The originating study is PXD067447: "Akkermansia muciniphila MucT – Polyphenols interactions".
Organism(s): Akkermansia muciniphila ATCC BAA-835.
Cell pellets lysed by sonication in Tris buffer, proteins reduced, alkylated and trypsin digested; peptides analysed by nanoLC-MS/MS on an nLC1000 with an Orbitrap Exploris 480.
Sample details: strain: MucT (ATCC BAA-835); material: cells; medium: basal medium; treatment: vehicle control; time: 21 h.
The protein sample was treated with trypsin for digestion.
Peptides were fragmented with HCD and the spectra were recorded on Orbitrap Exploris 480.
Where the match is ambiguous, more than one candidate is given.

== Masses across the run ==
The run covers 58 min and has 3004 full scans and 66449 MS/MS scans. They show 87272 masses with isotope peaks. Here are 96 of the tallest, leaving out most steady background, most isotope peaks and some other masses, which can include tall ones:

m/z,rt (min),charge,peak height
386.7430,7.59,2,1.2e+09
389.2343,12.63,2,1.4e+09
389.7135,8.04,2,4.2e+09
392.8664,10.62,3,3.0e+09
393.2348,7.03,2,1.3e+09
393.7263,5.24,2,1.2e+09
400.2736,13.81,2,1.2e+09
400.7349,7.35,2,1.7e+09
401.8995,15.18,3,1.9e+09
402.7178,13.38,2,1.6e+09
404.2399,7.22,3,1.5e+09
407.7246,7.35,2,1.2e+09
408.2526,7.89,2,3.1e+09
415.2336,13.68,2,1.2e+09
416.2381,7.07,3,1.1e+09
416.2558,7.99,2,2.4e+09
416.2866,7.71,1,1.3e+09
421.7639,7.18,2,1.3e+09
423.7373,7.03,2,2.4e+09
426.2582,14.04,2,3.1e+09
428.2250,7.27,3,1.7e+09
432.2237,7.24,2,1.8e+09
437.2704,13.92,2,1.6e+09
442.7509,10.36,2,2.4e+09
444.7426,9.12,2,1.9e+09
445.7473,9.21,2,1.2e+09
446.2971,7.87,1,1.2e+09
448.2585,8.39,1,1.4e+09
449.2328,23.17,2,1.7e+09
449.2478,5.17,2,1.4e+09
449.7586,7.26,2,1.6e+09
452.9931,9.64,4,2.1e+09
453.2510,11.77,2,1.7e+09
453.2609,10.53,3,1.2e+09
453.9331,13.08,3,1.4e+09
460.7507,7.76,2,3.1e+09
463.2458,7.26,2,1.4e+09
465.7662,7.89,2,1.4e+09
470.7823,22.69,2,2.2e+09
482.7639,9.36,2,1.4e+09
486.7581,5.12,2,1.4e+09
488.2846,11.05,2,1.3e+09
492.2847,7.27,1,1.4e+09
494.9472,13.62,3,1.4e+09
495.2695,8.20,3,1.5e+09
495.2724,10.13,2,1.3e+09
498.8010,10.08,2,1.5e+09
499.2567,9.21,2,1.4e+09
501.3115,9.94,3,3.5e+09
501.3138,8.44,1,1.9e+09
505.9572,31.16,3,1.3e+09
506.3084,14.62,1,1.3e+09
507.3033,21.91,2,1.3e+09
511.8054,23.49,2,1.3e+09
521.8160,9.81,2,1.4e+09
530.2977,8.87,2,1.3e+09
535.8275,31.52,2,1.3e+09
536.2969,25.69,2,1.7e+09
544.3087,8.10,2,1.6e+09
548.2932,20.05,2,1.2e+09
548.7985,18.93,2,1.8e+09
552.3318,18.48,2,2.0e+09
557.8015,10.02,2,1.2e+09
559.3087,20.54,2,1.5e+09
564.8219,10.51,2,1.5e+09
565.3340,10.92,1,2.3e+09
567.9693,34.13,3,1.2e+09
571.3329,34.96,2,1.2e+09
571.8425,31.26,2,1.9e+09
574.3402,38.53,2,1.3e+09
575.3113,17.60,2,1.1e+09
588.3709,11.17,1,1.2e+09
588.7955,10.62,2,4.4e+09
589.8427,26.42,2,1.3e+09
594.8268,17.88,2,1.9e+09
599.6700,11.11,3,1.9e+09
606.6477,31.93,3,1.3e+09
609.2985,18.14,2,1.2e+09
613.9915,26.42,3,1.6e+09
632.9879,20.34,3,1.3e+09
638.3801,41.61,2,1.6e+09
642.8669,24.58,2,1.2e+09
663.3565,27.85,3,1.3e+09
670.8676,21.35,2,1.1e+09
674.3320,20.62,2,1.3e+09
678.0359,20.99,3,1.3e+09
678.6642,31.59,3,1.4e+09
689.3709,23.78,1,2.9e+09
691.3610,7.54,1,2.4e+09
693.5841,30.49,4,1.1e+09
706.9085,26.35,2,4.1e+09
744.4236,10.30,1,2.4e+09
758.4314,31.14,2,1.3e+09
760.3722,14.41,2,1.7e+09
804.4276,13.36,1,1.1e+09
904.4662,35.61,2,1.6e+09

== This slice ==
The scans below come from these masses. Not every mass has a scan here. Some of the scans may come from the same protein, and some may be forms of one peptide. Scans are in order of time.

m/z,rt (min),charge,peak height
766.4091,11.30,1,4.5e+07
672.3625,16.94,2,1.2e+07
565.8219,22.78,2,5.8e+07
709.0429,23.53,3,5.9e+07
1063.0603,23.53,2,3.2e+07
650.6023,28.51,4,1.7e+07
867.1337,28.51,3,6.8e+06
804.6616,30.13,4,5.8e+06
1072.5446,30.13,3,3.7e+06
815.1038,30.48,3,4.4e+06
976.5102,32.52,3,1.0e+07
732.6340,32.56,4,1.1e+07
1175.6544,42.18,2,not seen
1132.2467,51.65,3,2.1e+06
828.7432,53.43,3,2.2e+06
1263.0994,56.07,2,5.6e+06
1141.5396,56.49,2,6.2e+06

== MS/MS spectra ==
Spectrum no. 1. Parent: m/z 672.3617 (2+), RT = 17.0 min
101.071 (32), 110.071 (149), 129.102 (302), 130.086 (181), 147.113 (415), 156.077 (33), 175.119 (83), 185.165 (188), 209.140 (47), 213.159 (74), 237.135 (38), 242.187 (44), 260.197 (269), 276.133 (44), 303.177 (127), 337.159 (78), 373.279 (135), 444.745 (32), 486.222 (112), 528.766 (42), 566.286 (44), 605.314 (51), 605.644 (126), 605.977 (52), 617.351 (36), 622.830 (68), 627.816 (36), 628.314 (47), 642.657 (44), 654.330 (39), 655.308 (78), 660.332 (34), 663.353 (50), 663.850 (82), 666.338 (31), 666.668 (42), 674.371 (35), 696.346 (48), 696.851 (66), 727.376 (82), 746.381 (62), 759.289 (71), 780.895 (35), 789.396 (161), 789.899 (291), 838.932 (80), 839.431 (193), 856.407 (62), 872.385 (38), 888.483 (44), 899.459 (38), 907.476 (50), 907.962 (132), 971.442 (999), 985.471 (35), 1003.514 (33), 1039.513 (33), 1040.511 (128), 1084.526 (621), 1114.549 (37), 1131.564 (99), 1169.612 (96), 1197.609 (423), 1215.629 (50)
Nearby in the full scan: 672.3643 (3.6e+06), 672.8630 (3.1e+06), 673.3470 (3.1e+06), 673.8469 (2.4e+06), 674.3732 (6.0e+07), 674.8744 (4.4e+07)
Peak identities: 147.113 is y1, 260.197 is y2, 373.279 is y3, 617.351 is y5, 888.483 is y7, 444.745 is y7++, 1003.514 is y8, 1131.564 is y9, 566.286 is y9++, 622.830 is y10++, 213.159 is b2, 727.376 is b6, 856.407 is b7, 971.442 is b8, 486.222 is b8++, 1084.526 is b9, 1197.609 is b10, 129.102 is y1-H2O, 130.086 is y1-NH3, 242.187 is y2-H2O, 1114.549 is y9-NH3, 185.165 is a2, 1169.612 is a10, 663.353 is prec-H2O++, 663.850 is prec-NH3++, 101.071 is imm. Q
Sequences that fit:
* VIQDRDEDILK, 99%

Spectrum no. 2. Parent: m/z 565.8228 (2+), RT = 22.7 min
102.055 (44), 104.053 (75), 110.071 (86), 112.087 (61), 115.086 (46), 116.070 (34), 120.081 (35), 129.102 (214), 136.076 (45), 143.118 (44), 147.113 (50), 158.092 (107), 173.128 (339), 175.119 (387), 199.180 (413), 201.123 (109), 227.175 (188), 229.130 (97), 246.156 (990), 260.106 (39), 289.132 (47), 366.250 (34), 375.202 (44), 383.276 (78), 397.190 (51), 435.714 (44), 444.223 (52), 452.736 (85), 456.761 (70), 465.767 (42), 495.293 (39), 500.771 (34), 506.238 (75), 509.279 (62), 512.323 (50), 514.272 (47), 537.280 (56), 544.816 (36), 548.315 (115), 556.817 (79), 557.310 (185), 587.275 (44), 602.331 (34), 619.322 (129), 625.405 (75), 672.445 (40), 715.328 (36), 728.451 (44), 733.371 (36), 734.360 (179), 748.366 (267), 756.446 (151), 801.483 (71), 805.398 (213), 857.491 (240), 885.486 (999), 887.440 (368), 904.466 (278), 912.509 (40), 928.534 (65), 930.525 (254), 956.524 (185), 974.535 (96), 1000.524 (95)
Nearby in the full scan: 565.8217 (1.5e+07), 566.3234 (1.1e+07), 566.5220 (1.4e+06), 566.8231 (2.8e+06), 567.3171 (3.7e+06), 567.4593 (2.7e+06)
Peak identities: 175.119 is y1, 246.156 is y2, 375.202 is y3, 506.238 is y4, 619.322 is y5, 748.366 is y6, 904.466 is y7, 452.736 is y7++, 509.279 is y8++, 227.175 is b2, 383.276 is b3, 512.323 is b4, 625.405 is b5, 756.446 is b6, 885.486 is b7, 956.524 is b8, 158.092 is y1-NH3, 229.130 is y2-NH3, 887.440 is y7-NH3, 444.223 is y7-NH3++, 1000.524 is y8-NH3, 500.771 is y8-NH3++, 366.250 is b3-NH3, 495.293 is b4-NH3, 199.180 is a2, 728.451 is a6, 857.491 is a7, 928.534 is a8, 556.817 is prec-H2O++, 557.310 is prec-NH3++, 102.055 is imm. E, 104.053 is imm. M, 112.087 is imm. R-NH3
Sequences that fit:
* LIRELMEAR, 50%
* IIRELMEAR, 50%
Mass alone cannot separate the I and L versions.

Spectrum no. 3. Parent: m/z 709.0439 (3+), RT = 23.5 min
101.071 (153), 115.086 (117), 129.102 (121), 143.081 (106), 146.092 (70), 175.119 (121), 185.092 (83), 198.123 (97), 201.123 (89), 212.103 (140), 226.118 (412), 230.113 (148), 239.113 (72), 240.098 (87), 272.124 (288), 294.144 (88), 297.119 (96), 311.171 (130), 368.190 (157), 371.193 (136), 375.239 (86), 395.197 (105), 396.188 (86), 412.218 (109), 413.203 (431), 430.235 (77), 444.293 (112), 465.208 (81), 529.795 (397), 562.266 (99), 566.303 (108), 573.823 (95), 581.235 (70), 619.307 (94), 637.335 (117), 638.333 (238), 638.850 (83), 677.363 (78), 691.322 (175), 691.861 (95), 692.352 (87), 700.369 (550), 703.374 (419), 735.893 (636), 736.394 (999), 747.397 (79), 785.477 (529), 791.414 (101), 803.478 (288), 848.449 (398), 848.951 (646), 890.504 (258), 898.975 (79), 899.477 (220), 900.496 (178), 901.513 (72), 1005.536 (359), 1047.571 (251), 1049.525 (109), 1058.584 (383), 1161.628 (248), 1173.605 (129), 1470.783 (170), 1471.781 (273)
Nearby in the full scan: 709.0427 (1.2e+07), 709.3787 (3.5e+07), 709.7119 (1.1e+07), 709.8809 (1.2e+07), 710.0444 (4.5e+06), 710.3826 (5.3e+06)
Peak identities: 175.119 is y1, 375.239 is y3, 619.307 is y5, 747.397 is y6, 848.449 is y7, 1058.584 is y9, 529.795 is y9++, 1173.605 is y10, 1470.783 is y13, 735.893 is y13++, 898.975 is y16++, 230.113 is b2, 430.235 is b4, 791.414 is y14-NH3++, 212.103 is b2-H2O, 311.171 is b3-H2O, 412.218 is b4-H2O, 413.203 is b4-NH3, 637.335 is b6-H2O, 1049.525 is b10-H2O, 101.071 is a1, 703.374 is prec-NH3+++, 736.394 is y13++ 13C, 1471.781 is y13 13C
Sequences that fit:
* QTVTPQPTVDPLTKEDISR, 99%

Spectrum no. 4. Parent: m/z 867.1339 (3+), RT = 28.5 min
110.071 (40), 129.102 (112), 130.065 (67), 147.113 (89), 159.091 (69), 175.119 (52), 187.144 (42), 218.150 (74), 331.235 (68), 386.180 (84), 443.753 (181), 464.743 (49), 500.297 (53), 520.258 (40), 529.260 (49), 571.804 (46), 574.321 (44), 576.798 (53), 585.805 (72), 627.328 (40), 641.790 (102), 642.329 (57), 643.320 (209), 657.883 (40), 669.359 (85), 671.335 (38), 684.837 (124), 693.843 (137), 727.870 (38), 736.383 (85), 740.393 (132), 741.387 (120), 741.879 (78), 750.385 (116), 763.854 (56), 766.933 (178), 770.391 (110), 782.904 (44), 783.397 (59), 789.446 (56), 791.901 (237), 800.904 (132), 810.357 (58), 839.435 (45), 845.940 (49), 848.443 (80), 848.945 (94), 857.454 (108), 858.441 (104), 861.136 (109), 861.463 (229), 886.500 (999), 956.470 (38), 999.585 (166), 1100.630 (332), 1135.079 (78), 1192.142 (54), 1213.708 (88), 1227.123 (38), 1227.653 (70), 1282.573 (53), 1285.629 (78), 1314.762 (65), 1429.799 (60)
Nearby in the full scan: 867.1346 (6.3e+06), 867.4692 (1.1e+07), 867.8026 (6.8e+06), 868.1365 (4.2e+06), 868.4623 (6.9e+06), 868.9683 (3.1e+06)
Peak identities: 147.113 is y1, 218.150 is y2, 331.235 is y3, 574.321 is y5, 789.446 is y7, 886.500 is y8, 443.753 is y8++, 999.585 is y9, 500.297 is y9++, 1100.630 is y10, 1213.708 is y11, 1314.762 is y12, 657.883 is y12++, 1429.799 is y13, 386.180 is b3, 642.329 is b5, 770.391 is b6, 956.470 is b7, 529.260 is b8++, 585.805 is b9++, 1285.629 is b10, 643.320 is b10++, 693.843 is b11++, 750.385 is b12++, 800.904 is b13++, 857.454 is b14++, 1135.079 is b19++, 129.102 is y1-H2O, 520.258 is b8-H2O++, 576.798 is b9-H2O++, 684.837 is b11-H2O++, 791.901 is b13-H2O++, 848.443 is b14-H2O++, 848.945 is b14-NH3++, 861.136 is prec-H2O+++, 861.463 is prec-NH3+++, 669.359 is internal PSKQDL, 159.091 is imm. W
Sequences that fit:
* RNDKQQWTLDTLTLPSKQDLAK, 99%

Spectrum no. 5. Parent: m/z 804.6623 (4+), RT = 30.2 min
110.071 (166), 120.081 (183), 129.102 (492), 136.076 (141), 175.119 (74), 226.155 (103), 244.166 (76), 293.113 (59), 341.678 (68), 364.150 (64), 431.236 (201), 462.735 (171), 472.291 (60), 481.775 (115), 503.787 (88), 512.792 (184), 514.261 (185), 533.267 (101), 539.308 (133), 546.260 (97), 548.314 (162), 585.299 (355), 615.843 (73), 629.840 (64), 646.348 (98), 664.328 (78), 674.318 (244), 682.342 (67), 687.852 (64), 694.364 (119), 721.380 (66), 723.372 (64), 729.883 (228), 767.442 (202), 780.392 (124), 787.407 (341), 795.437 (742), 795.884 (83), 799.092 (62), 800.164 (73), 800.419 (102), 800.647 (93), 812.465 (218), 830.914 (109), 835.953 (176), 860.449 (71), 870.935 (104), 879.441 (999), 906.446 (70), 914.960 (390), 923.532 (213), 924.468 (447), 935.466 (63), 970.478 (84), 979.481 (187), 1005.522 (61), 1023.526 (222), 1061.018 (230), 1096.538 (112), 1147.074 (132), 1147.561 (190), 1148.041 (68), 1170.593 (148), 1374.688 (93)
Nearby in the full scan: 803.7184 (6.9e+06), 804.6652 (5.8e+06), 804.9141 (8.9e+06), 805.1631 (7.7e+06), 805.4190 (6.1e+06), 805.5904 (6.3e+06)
Peak identities: 175.119 is y1, 431.236 is y4, 546.260 is y5, 674.318 is y6, 787.407 is y7, 924.468 is y8, 462.735 is y8++, 1023.526 is y9, 1170.593 is y10, 1374.688 is y12, 687.852 is y12++, 723.372 is y13++, 780.392 is y14++, 830.914 is y15++, 879.441 is y16++, 914.960 is y17++, 979.481 is y18++, 1061.018 is y19++, 1096.538 is y20++, 514.261 is b4, 585.299 is b5, 682.342 is b6, 341.678 is b6++, 795.437 is b7, 923.532 is b8, 512.792 is b9++, 548.314 is b10++, 629.840 is b11++, 694.364 is b12++, 729.883 is b13++, 906.446 is y8-H2O, 1005.522 is y9-H2O, 870.935 is y16-NH3++, 970.478 is y18-H2O++, 503.787 is b9-H2O++, 539.308 is b10-H2O++, 721.380 is b13-NH3++, 767.442 is a7, 800.164 is prec-H2O++++, 293.113 is internal YE, 364.150 is internal AYE, 110.071 is imm. H, 120.081 is imm. F, 136.076 is imm. Y, 800.419 is prec-H2O++++ 13C
Sequences that fit:
* LREDAPIKTAYEAPTNAGFFVHLQDAQGR, 99%

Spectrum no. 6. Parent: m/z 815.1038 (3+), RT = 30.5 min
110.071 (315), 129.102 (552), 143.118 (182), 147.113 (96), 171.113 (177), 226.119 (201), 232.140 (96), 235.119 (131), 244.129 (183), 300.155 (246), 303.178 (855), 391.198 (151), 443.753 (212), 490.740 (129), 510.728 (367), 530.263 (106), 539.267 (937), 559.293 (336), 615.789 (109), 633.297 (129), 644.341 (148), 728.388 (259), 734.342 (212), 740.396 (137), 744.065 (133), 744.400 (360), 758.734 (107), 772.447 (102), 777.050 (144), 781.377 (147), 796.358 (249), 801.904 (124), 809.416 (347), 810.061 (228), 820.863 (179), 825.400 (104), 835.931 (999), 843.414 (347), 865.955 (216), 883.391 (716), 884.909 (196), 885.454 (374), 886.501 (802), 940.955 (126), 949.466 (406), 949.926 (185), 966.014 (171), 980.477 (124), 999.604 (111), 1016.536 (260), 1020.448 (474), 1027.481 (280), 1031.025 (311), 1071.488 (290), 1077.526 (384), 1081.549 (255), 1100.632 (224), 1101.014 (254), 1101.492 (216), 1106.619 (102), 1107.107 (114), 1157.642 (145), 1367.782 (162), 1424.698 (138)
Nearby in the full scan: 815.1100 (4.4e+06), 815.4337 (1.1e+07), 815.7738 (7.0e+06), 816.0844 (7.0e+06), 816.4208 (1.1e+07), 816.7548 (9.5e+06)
Compared with scan 4, the neutral mass is about 156.09 Da lighter. The peaks in common include that scan's y1, y8, y8++ and y10. Moved by the same mass, divided by the ion's charge: that scan's b11++ to 615.789 (b10++ here).
Peak identities: 147.113 is y1, 886.501 is y8, 443.753 is y8++, 1100.632 is y10, 615.789 is b10++, 129.102 is y1-H2O, 809.416 is prec-NH3+++
Sequences that fit:
* NDKQQWTLDTLTLPSKQDLAK, 60%
* another sequence or form, 40%

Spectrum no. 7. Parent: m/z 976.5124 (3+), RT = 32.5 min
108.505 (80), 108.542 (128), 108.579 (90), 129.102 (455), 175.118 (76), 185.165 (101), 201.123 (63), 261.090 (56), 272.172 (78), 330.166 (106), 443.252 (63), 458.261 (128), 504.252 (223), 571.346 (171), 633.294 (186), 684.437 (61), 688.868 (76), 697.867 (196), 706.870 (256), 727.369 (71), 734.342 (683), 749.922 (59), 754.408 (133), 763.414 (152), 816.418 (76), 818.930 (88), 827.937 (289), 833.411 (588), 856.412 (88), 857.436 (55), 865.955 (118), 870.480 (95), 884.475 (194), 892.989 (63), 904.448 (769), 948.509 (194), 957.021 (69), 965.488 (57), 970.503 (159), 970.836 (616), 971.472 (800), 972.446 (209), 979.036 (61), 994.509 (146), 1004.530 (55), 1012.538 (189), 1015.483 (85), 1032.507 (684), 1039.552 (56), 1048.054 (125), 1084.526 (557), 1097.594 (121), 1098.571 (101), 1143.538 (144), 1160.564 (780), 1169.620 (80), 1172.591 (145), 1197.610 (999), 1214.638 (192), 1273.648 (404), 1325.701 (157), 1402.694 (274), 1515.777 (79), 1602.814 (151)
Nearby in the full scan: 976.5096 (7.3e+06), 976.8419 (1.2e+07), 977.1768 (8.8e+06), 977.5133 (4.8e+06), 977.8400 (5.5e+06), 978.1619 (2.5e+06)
Against scan 1, this peptide measures about 1583.81 Da heavier. Recurring here: scan 1's b6, b7, b9 and b10.
Peak identities: 175.118 is y1, 504.252 is y4, 633.294 is y5, 734.342 is y6, 833.411 is y7, 904.448 is y8, 1032.507 is y9, 1160.564 is y10, 1273.648 is y11, 1402.694 is y12, 1515.777 is y13, 1602.814 is y14, 865.955 is y15++, 979.036 is y17++, 727.369 is b6, 856.412 is b7, 1084.526 is b9, 1197.610 is b10, 1325.701 is b11, 706.870 is b12++, 763.414 is b13++, 827.937 is b14++, 884.475 is b15++, 948.509 is b16++, 1012.538 is b17++, 1048.054 is b18++, 1097.594 is b19++, 1015.483 is y9-NH3, 1143.538 is y10-NH3, 857.436 is y15-NH3++, 697.867 is b12-H2O++, 754.408 is b13-H2O++, 818.930 is b14-H2O++, 1039.552 is b18-NH3++, 185.165 is a2, 1169.620 is a10, 970.503 is prec-H2O+++, 970.836 is prec-NH3+++, 201.123 is internal SL, 330.166 is internal SLE, 443.252 is internal SLEI, 458.261 is internal KSLE
Sequences that fit:
* VIQDRDEDILKSLEIQQAVTENQSR, 99%

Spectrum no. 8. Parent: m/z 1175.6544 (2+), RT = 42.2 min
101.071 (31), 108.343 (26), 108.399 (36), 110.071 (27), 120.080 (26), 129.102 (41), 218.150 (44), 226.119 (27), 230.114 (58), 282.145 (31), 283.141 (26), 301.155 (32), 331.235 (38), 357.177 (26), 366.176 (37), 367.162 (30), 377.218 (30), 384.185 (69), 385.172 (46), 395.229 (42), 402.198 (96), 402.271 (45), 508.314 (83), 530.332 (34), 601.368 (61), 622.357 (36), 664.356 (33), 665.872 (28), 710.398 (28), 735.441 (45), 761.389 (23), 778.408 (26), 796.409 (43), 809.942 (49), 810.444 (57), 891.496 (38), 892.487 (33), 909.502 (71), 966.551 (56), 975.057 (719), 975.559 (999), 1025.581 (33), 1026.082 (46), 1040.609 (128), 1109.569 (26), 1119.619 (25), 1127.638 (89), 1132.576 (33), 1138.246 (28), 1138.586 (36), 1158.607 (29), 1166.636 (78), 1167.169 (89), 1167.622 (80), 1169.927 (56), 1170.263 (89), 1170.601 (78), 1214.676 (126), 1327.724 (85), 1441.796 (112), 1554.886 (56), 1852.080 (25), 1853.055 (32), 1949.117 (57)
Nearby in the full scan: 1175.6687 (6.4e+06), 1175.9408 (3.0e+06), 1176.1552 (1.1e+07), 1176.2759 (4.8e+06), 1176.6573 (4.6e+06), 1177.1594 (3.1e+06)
Peak identities: 218.150 is y2, 331.235 is y3, 402.271 is y4, 530.332 is y5, 601.368 is y6, 1040.609 is y10, 1127.638 is y11, 1214.676 is y12, 1441.796 is y14, 1554.886 is y15, 1949.117 is y19, 975.057 is y19++, 1025.581 is y20++, 230.114 is b2, 301.155 is b3, 402.198 is b4, 909.502 is b9, 129.102 is y1-H2O, 966.551 is y19-NH3++, 283.141 is b3-H2O, 384.185 is b4-H2O, 385.172 is b4-NH3, 778.408 is b8-H2O, 891.496 is b9-H2O, 892.487 is b9-NH3, 101.071 is a1, 1166.636 is prec-H2O++, 226.119 is internal PQ, 282.145 is internal PPS, 395.229 is internal PPSL, 508.314 is internal PPSLI, 622.357 is internal PPSLIN, 975.559 is y19++ 13C, 1026.082 is y20++ 13C
Sequences that fit:
* QTATPPSLINLSSPQTLAQAIAK, 99%

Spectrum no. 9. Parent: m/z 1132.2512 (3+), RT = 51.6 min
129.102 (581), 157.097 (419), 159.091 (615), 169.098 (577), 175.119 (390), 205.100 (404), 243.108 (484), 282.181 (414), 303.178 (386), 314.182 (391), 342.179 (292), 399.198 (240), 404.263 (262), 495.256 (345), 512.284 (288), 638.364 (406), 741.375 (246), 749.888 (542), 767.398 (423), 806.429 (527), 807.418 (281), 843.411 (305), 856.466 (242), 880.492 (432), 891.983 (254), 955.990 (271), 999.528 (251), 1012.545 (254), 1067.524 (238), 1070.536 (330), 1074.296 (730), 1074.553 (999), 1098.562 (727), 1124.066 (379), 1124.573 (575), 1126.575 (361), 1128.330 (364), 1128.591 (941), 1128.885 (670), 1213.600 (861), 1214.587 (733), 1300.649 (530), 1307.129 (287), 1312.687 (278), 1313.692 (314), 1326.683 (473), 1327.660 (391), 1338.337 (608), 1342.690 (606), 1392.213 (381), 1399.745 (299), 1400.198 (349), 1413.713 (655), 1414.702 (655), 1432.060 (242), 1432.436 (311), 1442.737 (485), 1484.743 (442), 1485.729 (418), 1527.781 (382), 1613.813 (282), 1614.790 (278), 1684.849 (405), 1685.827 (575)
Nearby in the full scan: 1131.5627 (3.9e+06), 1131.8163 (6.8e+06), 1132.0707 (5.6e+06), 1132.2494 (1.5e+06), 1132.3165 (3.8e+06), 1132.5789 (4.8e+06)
Peak identities: 175.119 is y1, 404.263 is y3, 638.364 is y5, 767.398 is y6, 880.492 is y7, 1098.562 is y9, 1213.600 is y10, 1326.683 is y11, 1413.713 is y12, 1484.743 is y13, 1684.849 is y15, 243.108 is b3, 342.179 is b4, 399.198 is b5, 512.284 is b6, 1312.687 is b14, 749.888 is b15++, 806.429 is b16++, 955.990 is b19++, 1414.702 is b28++, 495.256 is b6-NH3, 741.375 is b15-NH3++, 314.182 is a4, 1126.575 is prec-NH3+++, 159.091 is imm. W, 1313.692 is b14 13C
Sequences that fit:
* AGNVGLTVAKTDGQWLVAEASLDSMLEAYTKR, 99%

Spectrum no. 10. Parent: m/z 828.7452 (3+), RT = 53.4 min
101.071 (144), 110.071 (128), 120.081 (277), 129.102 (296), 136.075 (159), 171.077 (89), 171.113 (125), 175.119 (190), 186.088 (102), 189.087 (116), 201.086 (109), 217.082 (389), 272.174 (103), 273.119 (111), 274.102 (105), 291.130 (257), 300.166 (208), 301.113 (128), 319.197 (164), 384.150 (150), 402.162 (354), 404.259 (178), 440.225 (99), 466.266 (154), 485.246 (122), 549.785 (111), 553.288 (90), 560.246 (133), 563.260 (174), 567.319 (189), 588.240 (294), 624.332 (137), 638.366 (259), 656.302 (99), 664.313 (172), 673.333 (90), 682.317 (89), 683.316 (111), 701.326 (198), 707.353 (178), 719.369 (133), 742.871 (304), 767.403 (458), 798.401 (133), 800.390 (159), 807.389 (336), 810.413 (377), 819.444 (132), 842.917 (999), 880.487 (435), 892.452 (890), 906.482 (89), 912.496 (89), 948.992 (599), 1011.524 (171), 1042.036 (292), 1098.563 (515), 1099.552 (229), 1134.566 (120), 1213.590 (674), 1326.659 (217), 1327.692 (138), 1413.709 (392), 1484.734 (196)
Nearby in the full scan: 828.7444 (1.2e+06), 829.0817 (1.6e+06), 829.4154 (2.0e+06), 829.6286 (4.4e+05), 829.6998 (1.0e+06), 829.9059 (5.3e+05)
Against scan 9, the neutral mass is about 910.52 Da lighter. The peaks in common include that scan's y5, y6, y7, y9, y10, y11, y12 and y13. Moved by the same mass: that scan's b14 to 402.162 (b4 here).
Peak identities: 175.119 is y1, 404.259 is y3, 567.319 is y4, 638.366 is y5, 767.403 is y6, 880.487 is y7, 1011.524 is y8, 1098.563 is y9, 549.785 is y9++, 1213.590 is y10, 1326.659 is y11, 1413.709 is y12, 707.353 is y12++, 1484.734 is y13, 742.871 is y13++, 807.389 is y14++, 842.917 is y15++, 892.452 is y16++, 948.992 is y17++, 1042.036 is y18++, 1134.566 is y20++, 217.082 is b2, 274.102 is b3, 402.162 is b4, 588.240 is b5, 701.326 is b6, 800.390 is b7, 798.401 is y14-H2O++, 384.150 is b4-H2O, 683.316 is b6-H2O, 189.087 is a2, 560.246 is a5, 673.333 is a6, 171.113 is internal VA, 186.088 is internal GQ, 201.086 is internal AE, 301.113 is internal DGQ, 101.071 is imm. Q, 136.075 is imm. Y
Sequences that fit:
* TDGQWLVAEASLDSMLEAYTKR, 99%

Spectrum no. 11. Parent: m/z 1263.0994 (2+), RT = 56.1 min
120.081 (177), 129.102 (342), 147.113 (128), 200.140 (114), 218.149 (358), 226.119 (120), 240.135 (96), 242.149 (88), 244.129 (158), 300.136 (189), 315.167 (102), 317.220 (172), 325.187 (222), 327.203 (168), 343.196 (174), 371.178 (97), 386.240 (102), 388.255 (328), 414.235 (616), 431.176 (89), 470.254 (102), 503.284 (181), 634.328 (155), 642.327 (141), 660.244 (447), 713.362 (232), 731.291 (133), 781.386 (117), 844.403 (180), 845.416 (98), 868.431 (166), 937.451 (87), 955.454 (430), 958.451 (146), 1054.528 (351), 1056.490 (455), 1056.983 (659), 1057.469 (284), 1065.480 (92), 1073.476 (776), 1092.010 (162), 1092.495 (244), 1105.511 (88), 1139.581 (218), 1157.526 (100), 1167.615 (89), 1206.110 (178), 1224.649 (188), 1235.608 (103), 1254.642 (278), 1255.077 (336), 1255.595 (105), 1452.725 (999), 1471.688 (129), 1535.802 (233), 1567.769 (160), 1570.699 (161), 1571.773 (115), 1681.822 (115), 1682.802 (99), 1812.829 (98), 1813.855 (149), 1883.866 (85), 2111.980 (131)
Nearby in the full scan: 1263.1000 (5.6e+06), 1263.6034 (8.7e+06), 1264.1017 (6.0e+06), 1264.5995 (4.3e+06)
Peak identities: 147.113 is y1, 218.149 is y2, 317.220 is y3, 388.255 is y4, 503.284 is y5, 634.328 is y6, 781.386 is y7, 868.431 is y8, 955.454 is y9, 1054.528 is y10, 1167.615 is y11, 1224.649 is y12, 1452.725 is y14, 1567.769 is y15, 1681.822 is y16, 1812.829 is y17, 1883.866 is y18, 2111.980 is y20, 1056.490 is y20++, 1092.010 is y21++, 244.129 is b2, 343.196 is b3, 414.235 is b4, 642.327 is b6, 713.362 is b7, 844.403 is b8, 958.451 is b9, 1073.476 is b10, 1471.688 is b14, 129.102 is y1-H2O, 200.140 is y2-H2O, 937.451 is y9-H2O, 226.119 is b2-H2O, 325.187 is b3-H2O, 386.240 is a4, 242.149 is internal AVA, 300.136 is internal APM, 371.178 is internal APMA, 431.176 is internal PMAM, 120.081 is imm. F, 1056.983 is y20++ 13C
Sequences that fit:
* DKVAPMAMNDPMGIVSSFMDAVAK, 99%

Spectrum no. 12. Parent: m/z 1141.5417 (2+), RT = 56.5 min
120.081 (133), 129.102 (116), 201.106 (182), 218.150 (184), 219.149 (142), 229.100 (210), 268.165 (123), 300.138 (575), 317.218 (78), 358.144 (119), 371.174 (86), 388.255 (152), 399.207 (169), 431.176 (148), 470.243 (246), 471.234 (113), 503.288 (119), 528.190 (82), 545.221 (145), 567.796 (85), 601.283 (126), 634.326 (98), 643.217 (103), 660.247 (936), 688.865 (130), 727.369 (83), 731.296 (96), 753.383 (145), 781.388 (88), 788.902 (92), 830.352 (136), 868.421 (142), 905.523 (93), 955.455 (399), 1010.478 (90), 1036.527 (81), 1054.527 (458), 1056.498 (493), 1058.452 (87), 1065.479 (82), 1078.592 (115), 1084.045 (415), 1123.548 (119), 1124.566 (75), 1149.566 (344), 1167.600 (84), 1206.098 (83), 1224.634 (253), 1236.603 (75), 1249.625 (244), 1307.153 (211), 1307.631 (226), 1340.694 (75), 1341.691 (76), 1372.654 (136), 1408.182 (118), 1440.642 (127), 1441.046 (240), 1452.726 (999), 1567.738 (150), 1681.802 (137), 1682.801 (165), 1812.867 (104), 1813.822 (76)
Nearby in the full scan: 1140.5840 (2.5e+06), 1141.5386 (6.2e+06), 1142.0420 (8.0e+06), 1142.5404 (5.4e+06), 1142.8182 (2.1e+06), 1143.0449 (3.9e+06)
Against scan 11, this peptide measures about 243.12 Da lighter. The peaks in common include that scan's y10, y11, y12, y14, y15, y16, y17 and y20++. Moved by the same mass: that scan's b6 to 399.207 (b4 here), b7 to 470.243 (b5 here), b8 to 601.283 (b6 here), b10 to 830.352 (b8 here).
Peak identities: 218.150 is y2, 317.218 is y3, 388.255 is y4, 503.288 is y5, 634.326 is y6, 781.388 is y7, 868.421 is y8, 955.455 is y9, 1054.527 is y10, 1167.600 is y11, 1224.634 is y12, 1452.726 is y14, 1567.738 is y15, 1681.802 is y16, 1812.867 is y17, 1056.498 is y20++, 268.165 is b3, 399.207 is b4, 470.243 is b5, 601.283 is b6, 830.352 is b8, 1058.452 is b10, 129.102 is y1-H2O, 1036.527 is y10-H2O, 201.106 is internal PM-CO, 229.100 is internal PM, 300.138 is internal APM, 371.174 is internal APMA, 431.176 is internal PMAM, 545.221 is internal PMAMN, 660.247 is internal PMAMND, 120.081 is imm. F, 1682.801 is y16 13C
Sequences that fit:
* VAPMAMNDPMGIVSSFMDAVAK, 99%

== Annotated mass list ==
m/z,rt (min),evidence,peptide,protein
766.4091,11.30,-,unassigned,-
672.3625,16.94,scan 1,VIQDRDEDILK,OmpA/MotB domain protein (B2UPY4)
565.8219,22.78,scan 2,LIRELMEAR (I or L uncertain),OmpA/MotB domain protein (B2UPY4)
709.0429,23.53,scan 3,QTVTPQPTVDPLTKEDISR,OmpA/MotB domain protein (B2UPY4)
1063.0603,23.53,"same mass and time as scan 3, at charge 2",QTVTPQPTVDPLTKEDISR,OmpA/MotB domain protein (B2UPY4)
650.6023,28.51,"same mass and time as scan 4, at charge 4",RNDKQQWTLDTLTLPSKQDLAK,OmpA/MotB domain protein (B2UPY4)
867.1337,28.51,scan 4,RNDKQQWTLDTLTLPSKQDLAK,OmpA/MotB domain protein (B2UPY4)
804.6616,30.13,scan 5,LREDAPIKTAYEAPTNAGFFVHLQDAQGR,OmpA/MotB domain protein (B2UPY4)
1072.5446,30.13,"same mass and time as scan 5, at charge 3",LREDAPIKTAYEAPTNAGFFVHLQDAQGR,OmpA/MotB domain protein (B2UPY4)
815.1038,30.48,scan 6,NDKQQWTLDTLTLPSKQDLAK (uncertain),"OmpA/MotB domain protein (B2UPY4), if the peptide is right"
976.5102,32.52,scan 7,VIQDRDEDILKSLEIQQAVTENQSR,OmpA/MotB domain protein (B2UPY4)
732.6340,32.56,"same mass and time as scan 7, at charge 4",VIQDRDEDILKSLEIQQAVTENQSR,OmpA/MotB domain protein (B2UPY4)
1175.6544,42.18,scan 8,QTATPPSLINLSSPQTLAQAIAK,OmpA/MotB domain protein (B2UPY4)
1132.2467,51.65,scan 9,AGNVGLTVAKTDGQWLVAEASLDSMLEAYTKR,OmpA/MotB domain protein (B2UPY4)
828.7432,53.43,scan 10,TDGQWLVAEASLDSMLEAYTKR,OmpA/MotB domain protein (B2UPY4)
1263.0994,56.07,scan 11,DKVAPMAMNDPMGIVSSFMDAVAK,OmpA/MotB domain protein (B2UPY4)
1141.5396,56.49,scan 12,VAPMAMNDPMGIVSSFMDAVAK,OmpA/MotB domain protein (B2UPY4)

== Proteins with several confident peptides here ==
- Scans 1, 2, 3, 4, 5, 7, 8, 9, 10, 11 and 12: 11 peptides of OmpA/MotB domain protein (Amuc_0682, B2UPY4). These scans cover residues 49-124, 165-210, 244-272 and 274-305 of its 439 residues. Scan 6 may belong here too.